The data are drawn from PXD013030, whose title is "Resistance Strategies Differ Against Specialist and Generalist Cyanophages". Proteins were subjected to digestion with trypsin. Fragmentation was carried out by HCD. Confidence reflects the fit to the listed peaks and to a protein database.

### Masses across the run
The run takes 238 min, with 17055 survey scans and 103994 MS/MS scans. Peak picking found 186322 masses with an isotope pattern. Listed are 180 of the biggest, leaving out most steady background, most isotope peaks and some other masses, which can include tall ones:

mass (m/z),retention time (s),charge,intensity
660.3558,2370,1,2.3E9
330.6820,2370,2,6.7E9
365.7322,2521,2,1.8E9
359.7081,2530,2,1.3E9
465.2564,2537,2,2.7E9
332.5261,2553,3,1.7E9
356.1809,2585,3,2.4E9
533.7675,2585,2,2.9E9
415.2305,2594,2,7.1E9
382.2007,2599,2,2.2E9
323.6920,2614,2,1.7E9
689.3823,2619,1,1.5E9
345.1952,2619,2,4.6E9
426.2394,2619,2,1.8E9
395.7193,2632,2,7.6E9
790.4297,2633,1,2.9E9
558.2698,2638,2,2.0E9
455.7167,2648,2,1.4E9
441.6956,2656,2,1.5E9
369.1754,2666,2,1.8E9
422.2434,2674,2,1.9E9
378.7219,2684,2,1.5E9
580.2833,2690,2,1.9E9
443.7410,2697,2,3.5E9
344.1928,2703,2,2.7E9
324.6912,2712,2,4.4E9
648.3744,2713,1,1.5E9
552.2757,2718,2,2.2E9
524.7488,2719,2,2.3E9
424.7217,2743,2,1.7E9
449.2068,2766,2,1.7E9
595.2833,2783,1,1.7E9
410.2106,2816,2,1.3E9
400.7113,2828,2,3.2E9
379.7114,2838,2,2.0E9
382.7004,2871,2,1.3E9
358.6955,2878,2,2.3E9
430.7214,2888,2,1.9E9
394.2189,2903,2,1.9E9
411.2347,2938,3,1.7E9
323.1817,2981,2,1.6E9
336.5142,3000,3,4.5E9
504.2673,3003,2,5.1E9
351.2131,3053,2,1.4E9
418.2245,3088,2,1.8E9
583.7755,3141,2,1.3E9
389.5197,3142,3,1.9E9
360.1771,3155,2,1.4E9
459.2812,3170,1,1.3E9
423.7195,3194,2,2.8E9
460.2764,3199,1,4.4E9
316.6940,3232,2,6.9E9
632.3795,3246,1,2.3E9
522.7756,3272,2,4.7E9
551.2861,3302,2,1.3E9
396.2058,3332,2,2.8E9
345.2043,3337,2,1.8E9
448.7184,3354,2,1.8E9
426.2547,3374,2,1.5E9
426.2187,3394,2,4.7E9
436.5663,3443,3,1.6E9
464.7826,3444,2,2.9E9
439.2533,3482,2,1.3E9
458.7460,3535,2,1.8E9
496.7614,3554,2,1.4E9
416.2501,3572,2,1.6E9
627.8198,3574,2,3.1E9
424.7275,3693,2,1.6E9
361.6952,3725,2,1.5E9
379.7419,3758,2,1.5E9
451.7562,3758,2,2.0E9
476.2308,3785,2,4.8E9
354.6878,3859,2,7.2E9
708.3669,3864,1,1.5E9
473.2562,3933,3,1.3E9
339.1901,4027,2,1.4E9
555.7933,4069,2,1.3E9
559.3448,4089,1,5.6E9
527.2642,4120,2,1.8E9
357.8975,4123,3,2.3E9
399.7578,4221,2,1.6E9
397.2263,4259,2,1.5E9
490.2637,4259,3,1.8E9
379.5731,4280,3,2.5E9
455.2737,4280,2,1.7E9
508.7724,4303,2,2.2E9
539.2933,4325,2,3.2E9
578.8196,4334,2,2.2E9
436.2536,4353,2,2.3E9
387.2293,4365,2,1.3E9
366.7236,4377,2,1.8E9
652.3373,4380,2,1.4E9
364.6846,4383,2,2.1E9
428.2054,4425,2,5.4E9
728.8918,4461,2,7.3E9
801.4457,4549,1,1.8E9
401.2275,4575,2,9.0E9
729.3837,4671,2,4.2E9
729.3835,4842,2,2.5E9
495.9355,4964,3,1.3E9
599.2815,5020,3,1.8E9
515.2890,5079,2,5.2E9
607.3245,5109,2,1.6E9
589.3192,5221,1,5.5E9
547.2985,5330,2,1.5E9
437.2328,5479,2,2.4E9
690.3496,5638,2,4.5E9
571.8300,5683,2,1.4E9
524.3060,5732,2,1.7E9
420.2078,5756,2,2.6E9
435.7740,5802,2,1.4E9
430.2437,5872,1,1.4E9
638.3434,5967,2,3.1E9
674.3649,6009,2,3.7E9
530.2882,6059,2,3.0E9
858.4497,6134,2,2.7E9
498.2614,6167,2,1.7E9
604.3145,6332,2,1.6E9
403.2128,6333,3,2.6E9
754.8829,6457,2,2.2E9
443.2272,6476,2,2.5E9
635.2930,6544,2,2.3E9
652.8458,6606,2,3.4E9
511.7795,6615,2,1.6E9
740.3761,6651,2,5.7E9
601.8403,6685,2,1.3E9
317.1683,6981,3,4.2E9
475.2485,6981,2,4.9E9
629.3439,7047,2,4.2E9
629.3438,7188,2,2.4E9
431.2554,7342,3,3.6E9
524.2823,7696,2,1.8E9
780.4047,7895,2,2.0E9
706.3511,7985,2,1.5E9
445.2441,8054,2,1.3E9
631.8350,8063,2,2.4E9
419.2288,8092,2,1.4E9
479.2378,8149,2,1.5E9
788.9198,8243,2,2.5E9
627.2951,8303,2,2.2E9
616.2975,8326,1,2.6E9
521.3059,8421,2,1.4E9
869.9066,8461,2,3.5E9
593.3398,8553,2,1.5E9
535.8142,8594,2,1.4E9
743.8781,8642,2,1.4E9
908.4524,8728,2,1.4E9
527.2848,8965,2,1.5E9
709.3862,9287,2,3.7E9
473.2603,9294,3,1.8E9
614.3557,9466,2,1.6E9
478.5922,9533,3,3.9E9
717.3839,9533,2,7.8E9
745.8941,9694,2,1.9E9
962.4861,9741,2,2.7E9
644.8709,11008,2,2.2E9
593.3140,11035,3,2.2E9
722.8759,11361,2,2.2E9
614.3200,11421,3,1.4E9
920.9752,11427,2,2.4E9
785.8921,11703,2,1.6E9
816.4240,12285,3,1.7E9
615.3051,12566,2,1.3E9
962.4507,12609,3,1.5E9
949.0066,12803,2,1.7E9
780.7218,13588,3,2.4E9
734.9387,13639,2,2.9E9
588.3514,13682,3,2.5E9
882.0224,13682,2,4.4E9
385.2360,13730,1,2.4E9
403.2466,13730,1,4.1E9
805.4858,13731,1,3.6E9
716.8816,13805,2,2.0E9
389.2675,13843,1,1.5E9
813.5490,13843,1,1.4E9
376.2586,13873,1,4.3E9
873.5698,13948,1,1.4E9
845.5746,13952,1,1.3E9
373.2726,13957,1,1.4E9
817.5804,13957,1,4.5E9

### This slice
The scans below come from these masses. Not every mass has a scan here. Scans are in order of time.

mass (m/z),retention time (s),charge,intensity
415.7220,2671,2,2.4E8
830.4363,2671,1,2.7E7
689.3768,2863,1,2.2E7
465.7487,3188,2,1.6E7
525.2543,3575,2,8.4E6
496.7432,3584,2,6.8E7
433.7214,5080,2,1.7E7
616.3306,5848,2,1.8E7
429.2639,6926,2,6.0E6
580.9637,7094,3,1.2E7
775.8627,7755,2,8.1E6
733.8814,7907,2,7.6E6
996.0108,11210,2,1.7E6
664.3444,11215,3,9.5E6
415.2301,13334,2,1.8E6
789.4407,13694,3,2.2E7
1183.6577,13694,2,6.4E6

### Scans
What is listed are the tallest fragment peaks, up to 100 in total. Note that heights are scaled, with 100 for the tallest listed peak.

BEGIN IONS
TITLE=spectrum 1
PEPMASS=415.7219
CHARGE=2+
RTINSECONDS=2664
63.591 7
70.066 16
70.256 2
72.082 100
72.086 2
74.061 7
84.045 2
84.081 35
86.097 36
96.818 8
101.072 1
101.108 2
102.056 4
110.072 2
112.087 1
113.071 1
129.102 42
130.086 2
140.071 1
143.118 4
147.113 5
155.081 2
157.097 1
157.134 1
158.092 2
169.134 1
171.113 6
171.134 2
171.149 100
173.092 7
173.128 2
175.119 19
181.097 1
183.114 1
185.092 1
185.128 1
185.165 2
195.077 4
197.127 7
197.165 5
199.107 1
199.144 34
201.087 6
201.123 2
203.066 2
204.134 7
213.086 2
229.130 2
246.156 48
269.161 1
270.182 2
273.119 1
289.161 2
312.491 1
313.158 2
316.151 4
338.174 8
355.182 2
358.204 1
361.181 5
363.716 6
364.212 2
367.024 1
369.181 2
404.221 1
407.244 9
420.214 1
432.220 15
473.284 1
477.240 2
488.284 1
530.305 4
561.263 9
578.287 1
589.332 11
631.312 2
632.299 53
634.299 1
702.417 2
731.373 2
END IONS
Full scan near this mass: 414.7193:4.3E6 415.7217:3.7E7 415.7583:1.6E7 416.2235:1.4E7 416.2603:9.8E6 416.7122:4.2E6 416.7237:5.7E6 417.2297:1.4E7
Putative peptide: VVAQ[+0.9840]ADAR [99%]
Peak identities:
imm. V 72.082
imm. R-NH3 112.087
int VA-CO 143.118
y1-NH3 158.092
int VA 171.113
a2 171.149
int AQ[+0.9840]-CO 173.092
y1 175.119
b2 199.144
int AQ[+0.9840] 201.087
y2-NH3 229.130
y2 246.156
b3 270.182
y3 361.181
y4 432.220
y5 561.263
y6 632.299
y7 731.373

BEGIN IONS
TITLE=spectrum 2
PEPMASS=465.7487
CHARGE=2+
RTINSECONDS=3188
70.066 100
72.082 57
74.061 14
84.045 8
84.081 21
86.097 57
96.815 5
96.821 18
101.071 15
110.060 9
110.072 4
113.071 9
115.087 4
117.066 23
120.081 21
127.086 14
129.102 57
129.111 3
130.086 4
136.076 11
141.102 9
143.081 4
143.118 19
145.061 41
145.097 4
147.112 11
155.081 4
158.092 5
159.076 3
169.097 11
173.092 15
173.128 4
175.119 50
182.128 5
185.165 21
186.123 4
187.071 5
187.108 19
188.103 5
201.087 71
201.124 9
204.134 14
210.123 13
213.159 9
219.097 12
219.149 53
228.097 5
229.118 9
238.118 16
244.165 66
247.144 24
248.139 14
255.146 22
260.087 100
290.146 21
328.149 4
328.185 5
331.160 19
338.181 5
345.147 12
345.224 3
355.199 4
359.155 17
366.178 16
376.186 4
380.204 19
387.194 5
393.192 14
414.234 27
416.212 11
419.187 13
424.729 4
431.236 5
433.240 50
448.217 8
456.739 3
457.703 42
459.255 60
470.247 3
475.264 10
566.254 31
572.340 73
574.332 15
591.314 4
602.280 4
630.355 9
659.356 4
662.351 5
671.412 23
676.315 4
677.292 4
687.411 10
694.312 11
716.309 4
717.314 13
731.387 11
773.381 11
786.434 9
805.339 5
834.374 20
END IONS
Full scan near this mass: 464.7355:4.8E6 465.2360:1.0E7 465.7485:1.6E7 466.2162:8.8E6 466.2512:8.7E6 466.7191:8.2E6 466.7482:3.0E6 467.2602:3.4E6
Putative peptide: SGDVLSQPK [99%]
Peak identities:
imm. P 70.066
imm. V 72.082
imm. Q-NH3 84.045
imm. K-NH3 84.081
imm. L/I 86.097
imm. Q 101.071
a2 117.066
y1-H2O 129.102
y1-NH3 130.086
b2 145.061
y1 147.112
y2 244.165
b3 260.087
int DVL 328.185
a4 331.160
y3-NH3 355.199
b4 359.155
parent-H2O 2+ 456.739
y4 459.255
y5 572.340
y6 671.412
y7 786.434

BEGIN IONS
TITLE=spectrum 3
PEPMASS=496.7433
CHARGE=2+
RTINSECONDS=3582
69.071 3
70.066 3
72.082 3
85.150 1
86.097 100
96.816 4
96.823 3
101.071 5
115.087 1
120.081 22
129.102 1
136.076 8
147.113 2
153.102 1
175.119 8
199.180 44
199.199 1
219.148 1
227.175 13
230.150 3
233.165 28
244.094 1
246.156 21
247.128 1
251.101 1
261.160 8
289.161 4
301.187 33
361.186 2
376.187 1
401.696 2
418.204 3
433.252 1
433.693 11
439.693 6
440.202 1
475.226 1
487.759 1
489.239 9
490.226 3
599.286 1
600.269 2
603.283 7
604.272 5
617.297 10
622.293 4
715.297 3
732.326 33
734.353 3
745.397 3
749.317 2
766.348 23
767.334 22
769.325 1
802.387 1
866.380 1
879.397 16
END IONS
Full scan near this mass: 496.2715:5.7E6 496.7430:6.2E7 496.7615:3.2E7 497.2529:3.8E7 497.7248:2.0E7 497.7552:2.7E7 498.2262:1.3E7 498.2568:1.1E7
Putative peptide: IFDQAENR [99%]
Peak identities:
imm. L/I 86.097
imm. Q 101.071
imm. F 120.081
y1 175.119
a2 233.165
int DQ 244.094
b2 261.160
y2 289.161
b3 376.187
y3 418.204
y7 2+ 440.202
y4 489.239
y5-H2O 599.286
y5-NH3 600.269
y5 617.297
y6-NH3 715.297
y6 732.326
y7 879.397

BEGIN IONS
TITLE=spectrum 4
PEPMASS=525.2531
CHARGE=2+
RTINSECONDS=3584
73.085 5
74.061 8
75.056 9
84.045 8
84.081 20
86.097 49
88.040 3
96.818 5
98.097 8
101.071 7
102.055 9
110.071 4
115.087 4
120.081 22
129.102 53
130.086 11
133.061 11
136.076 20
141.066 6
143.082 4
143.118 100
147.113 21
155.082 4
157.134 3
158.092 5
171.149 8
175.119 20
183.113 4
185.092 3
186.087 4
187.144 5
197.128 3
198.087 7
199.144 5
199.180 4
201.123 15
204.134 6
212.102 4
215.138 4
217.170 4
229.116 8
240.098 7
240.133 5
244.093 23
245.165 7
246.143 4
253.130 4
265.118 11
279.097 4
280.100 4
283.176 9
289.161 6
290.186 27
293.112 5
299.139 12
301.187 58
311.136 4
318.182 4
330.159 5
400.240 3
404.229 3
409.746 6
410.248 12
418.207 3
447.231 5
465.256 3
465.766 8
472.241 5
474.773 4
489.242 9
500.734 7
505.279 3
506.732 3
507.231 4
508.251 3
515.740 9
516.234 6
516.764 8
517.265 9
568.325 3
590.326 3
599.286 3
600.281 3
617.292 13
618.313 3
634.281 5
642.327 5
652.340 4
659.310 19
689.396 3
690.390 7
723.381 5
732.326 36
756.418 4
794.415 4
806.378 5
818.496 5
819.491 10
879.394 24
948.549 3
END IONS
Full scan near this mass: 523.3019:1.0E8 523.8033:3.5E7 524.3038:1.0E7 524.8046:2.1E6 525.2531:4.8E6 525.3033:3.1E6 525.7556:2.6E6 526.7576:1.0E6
Relative to scan 3, the neutral mass is about 57.02 Da heavier. The peaks in common include scan 3's y1, y2, y3, y4, y6 and y7. Shifted by that mass: scan 3's b2 to 318.182.
Putative peptide: [+57.0215]-IFDQAENR [70%]
Peak identities:
imm. E-H2O 84.045
imm. L/I 86.097
imm. D 88.040
imm. Q 101.071
imm. E 102.055
imm. F 120.081
a1 143.118
y1-NH3 158.092
y1 175.119
y2 289.161
a2 290.186
b2 318.182
y3 418.207
y4 489.242
y5-H2O 599.286
y6 732.326
y7 879.394

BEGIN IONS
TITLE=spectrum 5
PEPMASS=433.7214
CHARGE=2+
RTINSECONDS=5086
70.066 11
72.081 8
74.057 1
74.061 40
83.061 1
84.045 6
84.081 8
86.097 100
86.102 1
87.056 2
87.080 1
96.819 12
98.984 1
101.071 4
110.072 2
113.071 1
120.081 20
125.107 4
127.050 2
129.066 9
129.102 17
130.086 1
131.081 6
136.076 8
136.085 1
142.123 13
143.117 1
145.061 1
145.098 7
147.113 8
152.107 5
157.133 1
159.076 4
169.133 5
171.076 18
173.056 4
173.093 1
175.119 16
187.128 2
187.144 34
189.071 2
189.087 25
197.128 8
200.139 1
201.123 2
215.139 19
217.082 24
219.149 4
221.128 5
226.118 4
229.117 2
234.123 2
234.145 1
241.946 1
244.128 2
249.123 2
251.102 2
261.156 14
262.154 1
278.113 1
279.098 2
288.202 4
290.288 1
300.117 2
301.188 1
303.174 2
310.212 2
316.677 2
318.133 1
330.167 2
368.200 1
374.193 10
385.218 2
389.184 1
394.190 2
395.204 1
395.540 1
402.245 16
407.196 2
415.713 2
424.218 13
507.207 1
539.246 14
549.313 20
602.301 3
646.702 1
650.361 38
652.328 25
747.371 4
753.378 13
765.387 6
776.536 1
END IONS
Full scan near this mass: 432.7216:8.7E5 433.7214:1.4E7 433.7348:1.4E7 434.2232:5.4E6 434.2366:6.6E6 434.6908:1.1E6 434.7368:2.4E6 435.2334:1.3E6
Putative peptide: TDTFNLR [99%]
Peak identities:
a1 74.061
imm. L/I 86.097
imm. N 87.056
imm. F 120.081
y1 175.119
a2 189.087
b2 217.082
int TF-CO 221.128
int TF 249.123
y2 288.202
b3-H2O 300.117
y5-H2O 2+ 316.677
b3 318.133
y6-H2O 2+ 374.193
y3-NH3 385.218
y3 402.245
y4 549.313
y5 650.361
y6-H2O 747.371
y6 765.387

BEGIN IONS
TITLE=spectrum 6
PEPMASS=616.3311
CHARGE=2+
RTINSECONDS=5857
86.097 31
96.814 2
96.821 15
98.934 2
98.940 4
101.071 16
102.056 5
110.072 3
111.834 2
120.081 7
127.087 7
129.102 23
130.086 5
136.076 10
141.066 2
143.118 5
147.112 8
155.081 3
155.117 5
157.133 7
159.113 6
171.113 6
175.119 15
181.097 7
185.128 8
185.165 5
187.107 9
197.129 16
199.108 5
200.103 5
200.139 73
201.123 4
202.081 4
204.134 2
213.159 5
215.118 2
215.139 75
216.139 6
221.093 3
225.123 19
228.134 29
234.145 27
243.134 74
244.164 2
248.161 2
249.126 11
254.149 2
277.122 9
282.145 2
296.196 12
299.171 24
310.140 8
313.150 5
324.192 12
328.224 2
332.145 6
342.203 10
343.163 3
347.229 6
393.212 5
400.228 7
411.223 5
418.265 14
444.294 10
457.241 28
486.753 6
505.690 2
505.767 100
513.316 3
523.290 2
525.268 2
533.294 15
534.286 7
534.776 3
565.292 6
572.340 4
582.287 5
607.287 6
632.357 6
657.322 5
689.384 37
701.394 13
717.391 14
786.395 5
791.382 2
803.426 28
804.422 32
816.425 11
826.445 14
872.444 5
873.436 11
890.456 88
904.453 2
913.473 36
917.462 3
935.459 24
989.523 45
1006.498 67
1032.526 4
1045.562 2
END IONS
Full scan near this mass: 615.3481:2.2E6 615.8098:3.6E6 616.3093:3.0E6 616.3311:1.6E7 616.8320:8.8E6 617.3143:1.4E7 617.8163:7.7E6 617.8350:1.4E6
Putative peptide: ELVSNGVDAISK [99%]
Peak identities:
imm. L/I 86.097
a1 102.056
y1-H2O 129.102
y1-NH3 130.086
y1 147.112
int AI-CO 157.133
int VS-CO 159.113
int AI 185.128
int LV-CO 185.165
int VS 187.107
int IS 201.123
int SN 202.081
int LV 213.159
a2 215.139
b2-H2O 225.123
y2 234.145
b2 243.134
b3-H2O 324.192
b3 342.203
int GVDA 343.163
y3 347.229
y8-H2O 2+ 393.212
b4-H2O 411.223
y4 418.265
y10-NH3 2+ 486.753
b5-H2O 525.268
y5 533.294
b6-H2O 582.287
y6 632.357
y7 689.384
y8-NH3 786.395
y8 803.426
y9-H2O 872.444
y9-NH3 873.436
y9 890.456
y10 989.523

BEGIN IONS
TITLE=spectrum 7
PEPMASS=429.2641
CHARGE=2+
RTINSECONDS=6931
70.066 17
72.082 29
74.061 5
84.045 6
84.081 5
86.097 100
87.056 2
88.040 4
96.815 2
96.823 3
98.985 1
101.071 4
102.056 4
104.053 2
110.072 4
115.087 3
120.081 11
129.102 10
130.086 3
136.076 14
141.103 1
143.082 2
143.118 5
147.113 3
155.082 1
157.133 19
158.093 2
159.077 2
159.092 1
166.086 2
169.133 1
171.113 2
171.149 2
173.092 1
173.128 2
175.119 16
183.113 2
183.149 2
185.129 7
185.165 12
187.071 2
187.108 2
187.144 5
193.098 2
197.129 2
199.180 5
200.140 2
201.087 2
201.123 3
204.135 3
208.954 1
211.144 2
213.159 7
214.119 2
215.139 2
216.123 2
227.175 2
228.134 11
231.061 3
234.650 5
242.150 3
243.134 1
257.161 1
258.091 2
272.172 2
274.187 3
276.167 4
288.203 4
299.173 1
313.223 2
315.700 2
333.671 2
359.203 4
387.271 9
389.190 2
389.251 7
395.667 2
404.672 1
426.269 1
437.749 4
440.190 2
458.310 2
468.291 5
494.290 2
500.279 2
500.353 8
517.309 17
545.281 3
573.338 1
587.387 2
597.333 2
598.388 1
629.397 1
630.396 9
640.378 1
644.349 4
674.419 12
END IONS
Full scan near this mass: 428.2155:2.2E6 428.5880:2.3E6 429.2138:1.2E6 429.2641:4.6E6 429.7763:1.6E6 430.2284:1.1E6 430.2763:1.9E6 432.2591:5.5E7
Putative peptide: GGLLQLTR [98%]
Peak identities:
imm. T 74.061
imm. Q-NH3 84.045
imm. L/I 86.097
a2 87.056
imm. Q 101.071
y1-NH3 158.093
y1 175.119
a3 200.140
b3 228.134
y2 276.167
y5 2+ 315.700
y3 389.251
y4-NH3 500.279
y4 517.309
y5 630.396

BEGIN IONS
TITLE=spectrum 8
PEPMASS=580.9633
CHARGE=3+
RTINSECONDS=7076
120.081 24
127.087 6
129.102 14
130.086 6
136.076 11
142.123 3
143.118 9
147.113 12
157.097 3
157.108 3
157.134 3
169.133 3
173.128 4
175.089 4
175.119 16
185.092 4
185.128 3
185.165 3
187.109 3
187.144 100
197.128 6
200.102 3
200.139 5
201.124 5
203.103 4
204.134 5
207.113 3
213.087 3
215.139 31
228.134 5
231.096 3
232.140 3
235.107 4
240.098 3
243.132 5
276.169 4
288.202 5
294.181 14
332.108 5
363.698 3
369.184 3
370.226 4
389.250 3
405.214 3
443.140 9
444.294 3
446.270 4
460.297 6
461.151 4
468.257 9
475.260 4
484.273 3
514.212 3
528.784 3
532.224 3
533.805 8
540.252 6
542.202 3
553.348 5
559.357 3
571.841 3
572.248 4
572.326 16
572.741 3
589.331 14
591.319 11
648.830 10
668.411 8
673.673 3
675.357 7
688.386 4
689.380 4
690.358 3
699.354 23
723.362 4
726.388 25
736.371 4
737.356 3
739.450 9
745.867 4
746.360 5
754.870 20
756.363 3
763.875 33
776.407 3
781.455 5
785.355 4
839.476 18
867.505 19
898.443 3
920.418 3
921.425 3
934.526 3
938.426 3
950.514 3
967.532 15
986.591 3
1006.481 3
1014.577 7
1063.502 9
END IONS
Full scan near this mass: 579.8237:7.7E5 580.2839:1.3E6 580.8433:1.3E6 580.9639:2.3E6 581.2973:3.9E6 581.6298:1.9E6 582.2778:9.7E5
Putative peptide: TLETDDVQLHEATLR [99%]
Peak identities:
y1-H2O 157.108
y1 175.119
a2 187.144
b2-H2O 197.128
int VQ-CO 200.139
int ET-CO 203.103
int ET-H2O 213.087
b2 215.139
int VQ 228.134
int ET 231.096
int LE 243.132
y2 288.202
int TDD 332.108
y6 2+ 363.698
y3 389.250
int ETDD 461.151
y8-H2O 2+ 475.260
y8 2+ 484.273
y9 2+ 533.805
y5 589.331
y10 2+ 591.319
y11 2+ 648.830
y12 2+ 699.354
y6 726.388
y13-H2O 2+ 754.870
y13 2+ 763.875
y7 839.476
y8 967.532
Another precursor seems to contribute: RPTSLLAQFK [z=2] - y1 147.113, y2 294.181, b6 668.411, b7 739.450, b8 867.505, b9 1014.577

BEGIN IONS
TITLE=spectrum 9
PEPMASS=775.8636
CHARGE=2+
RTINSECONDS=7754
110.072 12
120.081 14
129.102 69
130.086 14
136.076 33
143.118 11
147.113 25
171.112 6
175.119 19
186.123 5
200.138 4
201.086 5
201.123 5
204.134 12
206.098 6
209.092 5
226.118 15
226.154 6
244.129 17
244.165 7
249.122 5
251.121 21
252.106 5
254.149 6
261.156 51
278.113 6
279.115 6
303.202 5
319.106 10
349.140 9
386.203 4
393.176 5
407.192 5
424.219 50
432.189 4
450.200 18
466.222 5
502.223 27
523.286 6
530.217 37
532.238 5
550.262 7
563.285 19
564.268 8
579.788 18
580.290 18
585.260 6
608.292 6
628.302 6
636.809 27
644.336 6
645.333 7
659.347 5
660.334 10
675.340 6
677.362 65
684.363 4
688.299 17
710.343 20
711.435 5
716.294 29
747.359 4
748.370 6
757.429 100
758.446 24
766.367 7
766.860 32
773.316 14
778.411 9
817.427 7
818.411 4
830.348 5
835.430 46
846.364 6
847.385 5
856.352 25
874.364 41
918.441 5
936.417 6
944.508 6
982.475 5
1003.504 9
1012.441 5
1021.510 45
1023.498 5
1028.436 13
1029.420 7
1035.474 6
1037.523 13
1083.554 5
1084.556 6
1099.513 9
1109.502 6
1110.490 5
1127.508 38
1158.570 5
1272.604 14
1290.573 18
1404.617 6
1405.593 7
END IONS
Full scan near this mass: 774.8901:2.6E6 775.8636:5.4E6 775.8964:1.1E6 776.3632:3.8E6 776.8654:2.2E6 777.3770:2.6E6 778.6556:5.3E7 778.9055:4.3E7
Putative peptide: MFGGHWGTPGVYNK [99%]
Peak identities:
imm. H 110.072
imm. F 120.081
y1-H2O 129.102
y1-NH3 130.086
imm. Y 136.076
y1 147.113
y2-NH3 244.129
a2 251.121
int GGH 252.106
int PGV 254.149
y2 261.156
int YN 278.113
b2 279.115
y3-NH3 407.192
y3 424.219
a5 502.223
y4 523.286
b5 530.217
y5-NH3 563.285
y10 2+ 579.788
y10 2+ isotope 580.290
y11 2+ 608.292
y12-NH3 2+ 628.302
y12 2+ 636.809
y6-NH3 660.334
y6 677.362
a6 688.299
y13 2+ 710.343
b6 716.294
parent-H2O 2+ 766.860
b7 773.316
y7 778.411
y8-H2O 817.427
y8-NH3 818.411
y8 835.430
b8-H2O 856.352
b8 874.364
y9-H2O 1003.504
y9 1021.510
b10 1028.436
a11 1099.513
b11-H2O 1109.502
b11 1127.508
y10 1158.570
y12 1272.604
b12 1290.573
b13 1404.617

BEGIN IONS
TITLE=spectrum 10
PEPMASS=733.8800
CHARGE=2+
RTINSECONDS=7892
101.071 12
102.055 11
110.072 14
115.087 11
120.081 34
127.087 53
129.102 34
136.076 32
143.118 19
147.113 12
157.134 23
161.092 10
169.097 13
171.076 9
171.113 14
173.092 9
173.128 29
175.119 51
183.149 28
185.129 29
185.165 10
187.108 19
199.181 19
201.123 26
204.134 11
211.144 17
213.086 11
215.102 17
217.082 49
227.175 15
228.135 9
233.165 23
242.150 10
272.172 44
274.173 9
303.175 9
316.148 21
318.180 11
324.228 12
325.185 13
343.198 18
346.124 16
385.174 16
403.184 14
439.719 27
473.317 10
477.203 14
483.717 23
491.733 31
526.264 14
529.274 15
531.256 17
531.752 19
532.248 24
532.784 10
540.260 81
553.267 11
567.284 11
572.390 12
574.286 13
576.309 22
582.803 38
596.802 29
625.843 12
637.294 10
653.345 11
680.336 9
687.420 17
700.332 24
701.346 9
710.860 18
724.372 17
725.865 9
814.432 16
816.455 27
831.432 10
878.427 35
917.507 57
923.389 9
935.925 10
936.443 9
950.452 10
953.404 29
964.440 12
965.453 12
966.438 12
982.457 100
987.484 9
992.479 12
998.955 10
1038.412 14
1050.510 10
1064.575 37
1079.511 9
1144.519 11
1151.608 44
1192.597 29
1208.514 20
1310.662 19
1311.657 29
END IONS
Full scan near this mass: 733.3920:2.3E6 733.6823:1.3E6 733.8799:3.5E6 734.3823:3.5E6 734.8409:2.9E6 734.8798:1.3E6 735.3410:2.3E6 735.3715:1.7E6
Putative peptide: TDVSFTEDVLK[+57.0215]R [75%]
Peak identities:
imm. E 102.055
imm. F 120.081
y1 175.119
b2 217.082
b3 316.148
int TED 346.124
b4-H2O 385.174
b4 403.184
y3 473.317
b5-H2O 532.248
y8 2+ 532.784
y4 572.390
y9 2+ 576.309
y10 2+ 625.843
y5 687.420
y6 816.455
y7 917.507
y8 1064.575
y9 1151.608

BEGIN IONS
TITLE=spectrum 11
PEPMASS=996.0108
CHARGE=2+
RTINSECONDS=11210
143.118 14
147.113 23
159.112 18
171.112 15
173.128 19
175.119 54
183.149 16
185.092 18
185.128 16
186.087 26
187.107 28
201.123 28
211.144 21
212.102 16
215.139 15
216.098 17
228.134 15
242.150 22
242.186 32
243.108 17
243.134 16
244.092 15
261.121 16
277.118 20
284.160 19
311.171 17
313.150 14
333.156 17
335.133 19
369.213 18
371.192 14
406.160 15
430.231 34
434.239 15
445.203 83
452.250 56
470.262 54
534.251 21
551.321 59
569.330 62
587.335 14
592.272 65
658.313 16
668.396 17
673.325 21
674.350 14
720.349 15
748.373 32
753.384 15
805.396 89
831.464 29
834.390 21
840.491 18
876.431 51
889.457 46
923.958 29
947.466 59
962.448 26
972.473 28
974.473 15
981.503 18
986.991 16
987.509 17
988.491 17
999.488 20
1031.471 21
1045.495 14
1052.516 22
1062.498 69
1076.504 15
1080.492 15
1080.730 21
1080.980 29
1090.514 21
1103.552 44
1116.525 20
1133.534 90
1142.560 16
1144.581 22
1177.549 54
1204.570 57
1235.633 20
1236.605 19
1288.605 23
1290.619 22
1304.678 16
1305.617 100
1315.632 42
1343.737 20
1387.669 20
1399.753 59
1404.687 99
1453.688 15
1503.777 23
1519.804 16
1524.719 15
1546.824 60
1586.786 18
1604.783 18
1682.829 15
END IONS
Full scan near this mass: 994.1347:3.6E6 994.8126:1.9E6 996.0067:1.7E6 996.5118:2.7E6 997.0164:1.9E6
Putative peptide: SVVTTVVTAADAAGRFPSQN [99%]
Peak identities:
a2 159.112
int VT-CO 173.128
int PS 185.092
b2 187.107
int VT 201.123
int SQ 216.098
y2-H2O 243.108
y2-NH3 244.092
y2 261.121
int PSQ 313.150
b4-H2O 369.213
y4 445.203
b5-H2O 470.262
b6-H2O 569.330
b6 587.335
y5 592.272
b7-H2O 668.396
y6 748.373
y7 805.396
b9-H2O 840.491
y8 876.431
y9 947.466
parent-NH3 2+ 987.509
y10 1062.498
y11 1133.534
y12 1204.570
y13 1305.617
y14-NH3 1387.669
b15 1399.753
y14 1404.687
b16 1546.824
y16-H2O 1586.786

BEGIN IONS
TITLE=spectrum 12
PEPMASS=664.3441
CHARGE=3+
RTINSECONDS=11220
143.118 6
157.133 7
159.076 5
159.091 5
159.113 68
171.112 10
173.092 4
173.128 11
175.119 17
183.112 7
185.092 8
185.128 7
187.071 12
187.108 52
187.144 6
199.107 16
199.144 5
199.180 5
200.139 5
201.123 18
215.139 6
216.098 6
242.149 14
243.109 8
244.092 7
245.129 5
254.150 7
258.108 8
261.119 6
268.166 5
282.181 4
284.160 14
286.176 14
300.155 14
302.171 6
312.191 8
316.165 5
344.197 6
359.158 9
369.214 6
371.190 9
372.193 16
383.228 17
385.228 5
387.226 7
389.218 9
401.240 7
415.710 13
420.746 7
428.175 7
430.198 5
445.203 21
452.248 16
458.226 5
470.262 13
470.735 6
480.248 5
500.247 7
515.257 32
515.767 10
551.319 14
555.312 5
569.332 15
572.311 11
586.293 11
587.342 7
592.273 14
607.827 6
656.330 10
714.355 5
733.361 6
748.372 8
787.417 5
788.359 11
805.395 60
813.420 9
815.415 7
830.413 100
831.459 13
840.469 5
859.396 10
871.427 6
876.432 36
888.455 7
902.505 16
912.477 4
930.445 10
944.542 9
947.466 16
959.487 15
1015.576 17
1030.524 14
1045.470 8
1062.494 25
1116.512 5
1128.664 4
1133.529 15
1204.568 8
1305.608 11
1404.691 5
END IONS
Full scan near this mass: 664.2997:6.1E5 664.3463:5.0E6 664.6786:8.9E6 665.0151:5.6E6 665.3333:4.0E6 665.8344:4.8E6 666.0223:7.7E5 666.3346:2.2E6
Same neutral mass as scan 11, in a different charge state and at about the same time. The peaks in common include scan 11's y7, y8, y9, y10, y11, y12, y13 and y14.
Putative peptide: SVVTTVVTAADAAGRFPSQN [99%]
Peak identities:
int AD-CO 159.076
a2 159.113
int TA 173.092
int VT-CO 173.128
int VT-H2O 183.112
int PS 185.092
int AD 187.071
b2 187.108
int VV 199.144
int VT 201.123
int SQ 216.098
y2-H2O 243.109
y2-NH3 244.092
int FP 245.129
int AAD 258.108
y2 261.119
b3-H2O 268.166
int VTT-H2O 284.160
b3 286.176
int VTT 302.171
int TAAD 359.158
b4-H2O 369.214
b4 387.226
int VVTT 401.240
y4-NH3 428.175
y4 445.203
b5-H2O 470.262
b6-H2O 569.332
b6 587.342
y5 592.273
y6 748.372
y7-NH3 788.359
y7 805.395
y8-NH3 859.396
y8 876.432
y9-NH3 930.445
y9 947.466
y10-NH3 1045.470
y10 1062.494
y11-NH3 1116.512
y11 1133.529
y12 1204.568
y13 1305.608
y14 1404.691

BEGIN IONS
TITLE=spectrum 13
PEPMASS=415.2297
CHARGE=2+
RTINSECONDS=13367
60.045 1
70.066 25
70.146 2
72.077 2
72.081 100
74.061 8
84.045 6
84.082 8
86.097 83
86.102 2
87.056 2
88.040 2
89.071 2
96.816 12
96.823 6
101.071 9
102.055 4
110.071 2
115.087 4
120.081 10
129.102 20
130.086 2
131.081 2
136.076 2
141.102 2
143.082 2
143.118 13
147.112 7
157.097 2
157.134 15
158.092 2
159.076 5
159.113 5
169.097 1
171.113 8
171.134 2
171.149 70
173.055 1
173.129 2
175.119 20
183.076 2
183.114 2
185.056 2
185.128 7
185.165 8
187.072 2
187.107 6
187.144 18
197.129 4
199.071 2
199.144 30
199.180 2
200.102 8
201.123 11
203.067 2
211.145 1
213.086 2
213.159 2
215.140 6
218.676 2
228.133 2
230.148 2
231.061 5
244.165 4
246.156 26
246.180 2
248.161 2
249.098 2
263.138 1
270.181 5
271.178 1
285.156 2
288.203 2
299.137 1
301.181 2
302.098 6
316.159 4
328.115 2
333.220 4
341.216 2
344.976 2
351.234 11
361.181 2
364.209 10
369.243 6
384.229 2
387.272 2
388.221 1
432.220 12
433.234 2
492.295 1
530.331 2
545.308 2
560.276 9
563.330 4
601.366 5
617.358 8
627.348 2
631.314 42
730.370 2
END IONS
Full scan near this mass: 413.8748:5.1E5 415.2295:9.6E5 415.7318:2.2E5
Compared with scan 1, the neutral mass is about 0.98 Da lighter. Shared peaks include that scan's b2, b3, y1, y2, y3 and y4. Shifted by that mass: that scan's y5 to 560.276, y6 to 631.314.
Putative peptide: VVAQADAR [99%]
Peak identities:
imm. V 72.081
imm. Q-NH3 84.045
imm. D 88.040
imm. Q 101.071
int VA-CO 143.118
y1-NH3 158.092
int AD-CO 159.076
int VA 171.113
a2 171.149
y1 175.119
int AD 187.072
b2 199.144
int AQ 200.102
y2 246.156
b3 270.181
y6 2+ 316.159
y3 361.181
y4 432.220
y5 560.276
y6 631.314

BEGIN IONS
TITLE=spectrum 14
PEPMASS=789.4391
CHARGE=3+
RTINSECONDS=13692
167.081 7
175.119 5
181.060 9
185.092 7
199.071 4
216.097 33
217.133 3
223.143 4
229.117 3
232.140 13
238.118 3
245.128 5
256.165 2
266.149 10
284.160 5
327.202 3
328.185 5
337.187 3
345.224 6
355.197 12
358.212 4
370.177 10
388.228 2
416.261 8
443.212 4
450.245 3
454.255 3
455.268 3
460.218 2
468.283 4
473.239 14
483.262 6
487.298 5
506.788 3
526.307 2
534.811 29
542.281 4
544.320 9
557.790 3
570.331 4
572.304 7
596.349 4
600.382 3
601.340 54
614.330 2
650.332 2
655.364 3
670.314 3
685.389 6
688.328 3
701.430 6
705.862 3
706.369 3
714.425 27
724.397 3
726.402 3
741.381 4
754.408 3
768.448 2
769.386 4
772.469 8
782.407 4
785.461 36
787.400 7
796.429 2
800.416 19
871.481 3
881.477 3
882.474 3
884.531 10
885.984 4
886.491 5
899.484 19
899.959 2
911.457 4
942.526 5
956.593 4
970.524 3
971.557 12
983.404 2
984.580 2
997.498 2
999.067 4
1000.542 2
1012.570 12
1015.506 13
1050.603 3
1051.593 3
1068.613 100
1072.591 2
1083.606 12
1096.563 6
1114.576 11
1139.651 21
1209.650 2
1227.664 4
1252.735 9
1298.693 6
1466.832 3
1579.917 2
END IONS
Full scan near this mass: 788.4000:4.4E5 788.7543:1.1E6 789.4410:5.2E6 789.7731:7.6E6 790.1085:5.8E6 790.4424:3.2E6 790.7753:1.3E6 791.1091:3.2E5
Putative peptide: SQPFLDVLDVLAPSVALGQAIGR [99%]
Peak identities:
int PS-H2O 167.081
y1 175.119
int PS 185.092
b2-NH3 199.071
b2 216.097
int PF-CO 217.133
int LD 229.117
y2 232.140
int PF 245.128
int PSV-H2O 266.149
int PSV 284.160
int LDV 328.185
y3 345.224
int APSV 355.197
int PFL 358.212
y4 416.261
int DVLD 443.212
b4 460.218
int PSVAL 468.283
int PFLD 473.239
y11 2+ 534.811
y5 544.320
y12 2+ 570.331
int PFLDV 572.304
y6 601.340
b6-H2O 670.314
y20 3+ 685.389
b6 688.328
y7 714.425
b7-H2O 769.386
y8 785.461
b7 787.400
b8-H2O 882.474
y9 884.531
y10 971.557
b9-H2O 997.498
b9 1015.506
y11-H2O 1050.603
y11-NH3 1051.593
y11 1068.613
b10-H2O 1096.563
b10 1114.576
y12 1139.651
b11-H2O 1209.650
b11 1227.664
y13 1252.735
b12 1298.693
y15 1466.832
y16 1579.917

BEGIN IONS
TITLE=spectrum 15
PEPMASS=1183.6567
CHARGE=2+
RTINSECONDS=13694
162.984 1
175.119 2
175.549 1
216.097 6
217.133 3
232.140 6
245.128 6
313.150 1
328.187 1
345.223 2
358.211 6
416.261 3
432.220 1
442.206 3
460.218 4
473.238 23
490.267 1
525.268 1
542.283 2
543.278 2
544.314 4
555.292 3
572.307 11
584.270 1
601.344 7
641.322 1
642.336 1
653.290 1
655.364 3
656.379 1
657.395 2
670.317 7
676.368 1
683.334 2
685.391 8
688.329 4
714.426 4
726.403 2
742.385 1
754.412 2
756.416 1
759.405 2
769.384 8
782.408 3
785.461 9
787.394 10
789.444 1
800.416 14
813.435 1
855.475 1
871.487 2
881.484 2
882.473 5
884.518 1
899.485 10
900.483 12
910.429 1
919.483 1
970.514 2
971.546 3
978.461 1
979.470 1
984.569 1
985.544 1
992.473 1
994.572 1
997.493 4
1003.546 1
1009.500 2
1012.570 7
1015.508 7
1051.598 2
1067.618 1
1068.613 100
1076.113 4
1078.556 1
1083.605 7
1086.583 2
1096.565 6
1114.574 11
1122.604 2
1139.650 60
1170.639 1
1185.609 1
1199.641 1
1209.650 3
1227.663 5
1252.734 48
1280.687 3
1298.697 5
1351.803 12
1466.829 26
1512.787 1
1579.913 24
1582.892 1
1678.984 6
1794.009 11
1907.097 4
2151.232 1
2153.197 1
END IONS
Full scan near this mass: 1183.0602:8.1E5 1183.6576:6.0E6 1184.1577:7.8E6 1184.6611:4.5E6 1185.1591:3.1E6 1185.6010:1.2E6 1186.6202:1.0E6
The same neutral mass as scan 14, in a different charge state and at about the same time. Shared peaks include that scan's y6, y7, y8, y11, y12, y13, y15 and y16.
Putative peptide: SQPFLDVLDVLAPSVALGQAIGR [99%]
Peak identities:
y1 175.119
b2 216.097
int PF-CO 217.133
y2 232.140
int PF 245.128
b3 313.150
int LDV 328.187
y3 345.223
int PFL 358.211
y4 416.261
a4 432.220
b4-H2O 442.206
b4 460.218
int PFLD 473.238
y5 544.314
b5-H2O 555.292
int PFLDV 572.307
y6 601.344
b6-H2O 670.317
int PFLDVL 685.391
b6 688.329
y7 714.426
a7 759.405
b7-H2O 769.384
y8 785.461
b7 787.394
b8-H2O 882.473
b8 900.483
b9-H2O 997.493
b9 1015.508
y11 1068.613
y21 2+ 1076.113
a10 1086.583
b10-H2O 1096.565
b10 1114.574
y12 1139.650
b11-H2O 1209.650
b11 1227.663
y13 1252.734
b12-H2O 1280.687
b12 1298.697
y14 1351.803
y15 1466.829
y16 1579.913
y17 1678.984
y18 1794.009
y19 1907.097

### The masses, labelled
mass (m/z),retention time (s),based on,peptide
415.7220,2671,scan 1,VVAQ[+0.9840]ADAR
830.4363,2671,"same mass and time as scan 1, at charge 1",VVAQ[+0.9840]ADAR
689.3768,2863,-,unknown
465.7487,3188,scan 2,SGDVLSQPK
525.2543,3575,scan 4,[+57.0215]-IFDQAENR (uncertain)
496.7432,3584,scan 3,IFDQAENR
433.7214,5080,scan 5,TDTFNLR
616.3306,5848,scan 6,ELVSNGVDAISK
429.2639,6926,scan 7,GGLLQLTR
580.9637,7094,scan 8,TLETDDVQLHEATLR
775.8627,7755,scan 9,MFGGHWGTPGVYNK
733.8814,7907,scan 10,TDVSFTEDVLK[+57.0215]R (uncertain)
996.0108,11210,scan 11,SVVTTVVTAADAAGRFPSQN
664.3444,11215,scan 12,SVVTTVVTAADAAGRFPSQN
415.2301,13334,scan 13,VVAQADAR
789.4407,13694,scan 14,SQPFLDVLDVLAPSVALGQAIGR
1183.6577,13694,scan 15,SQPFLDVLDVLAPSVALGQAIGR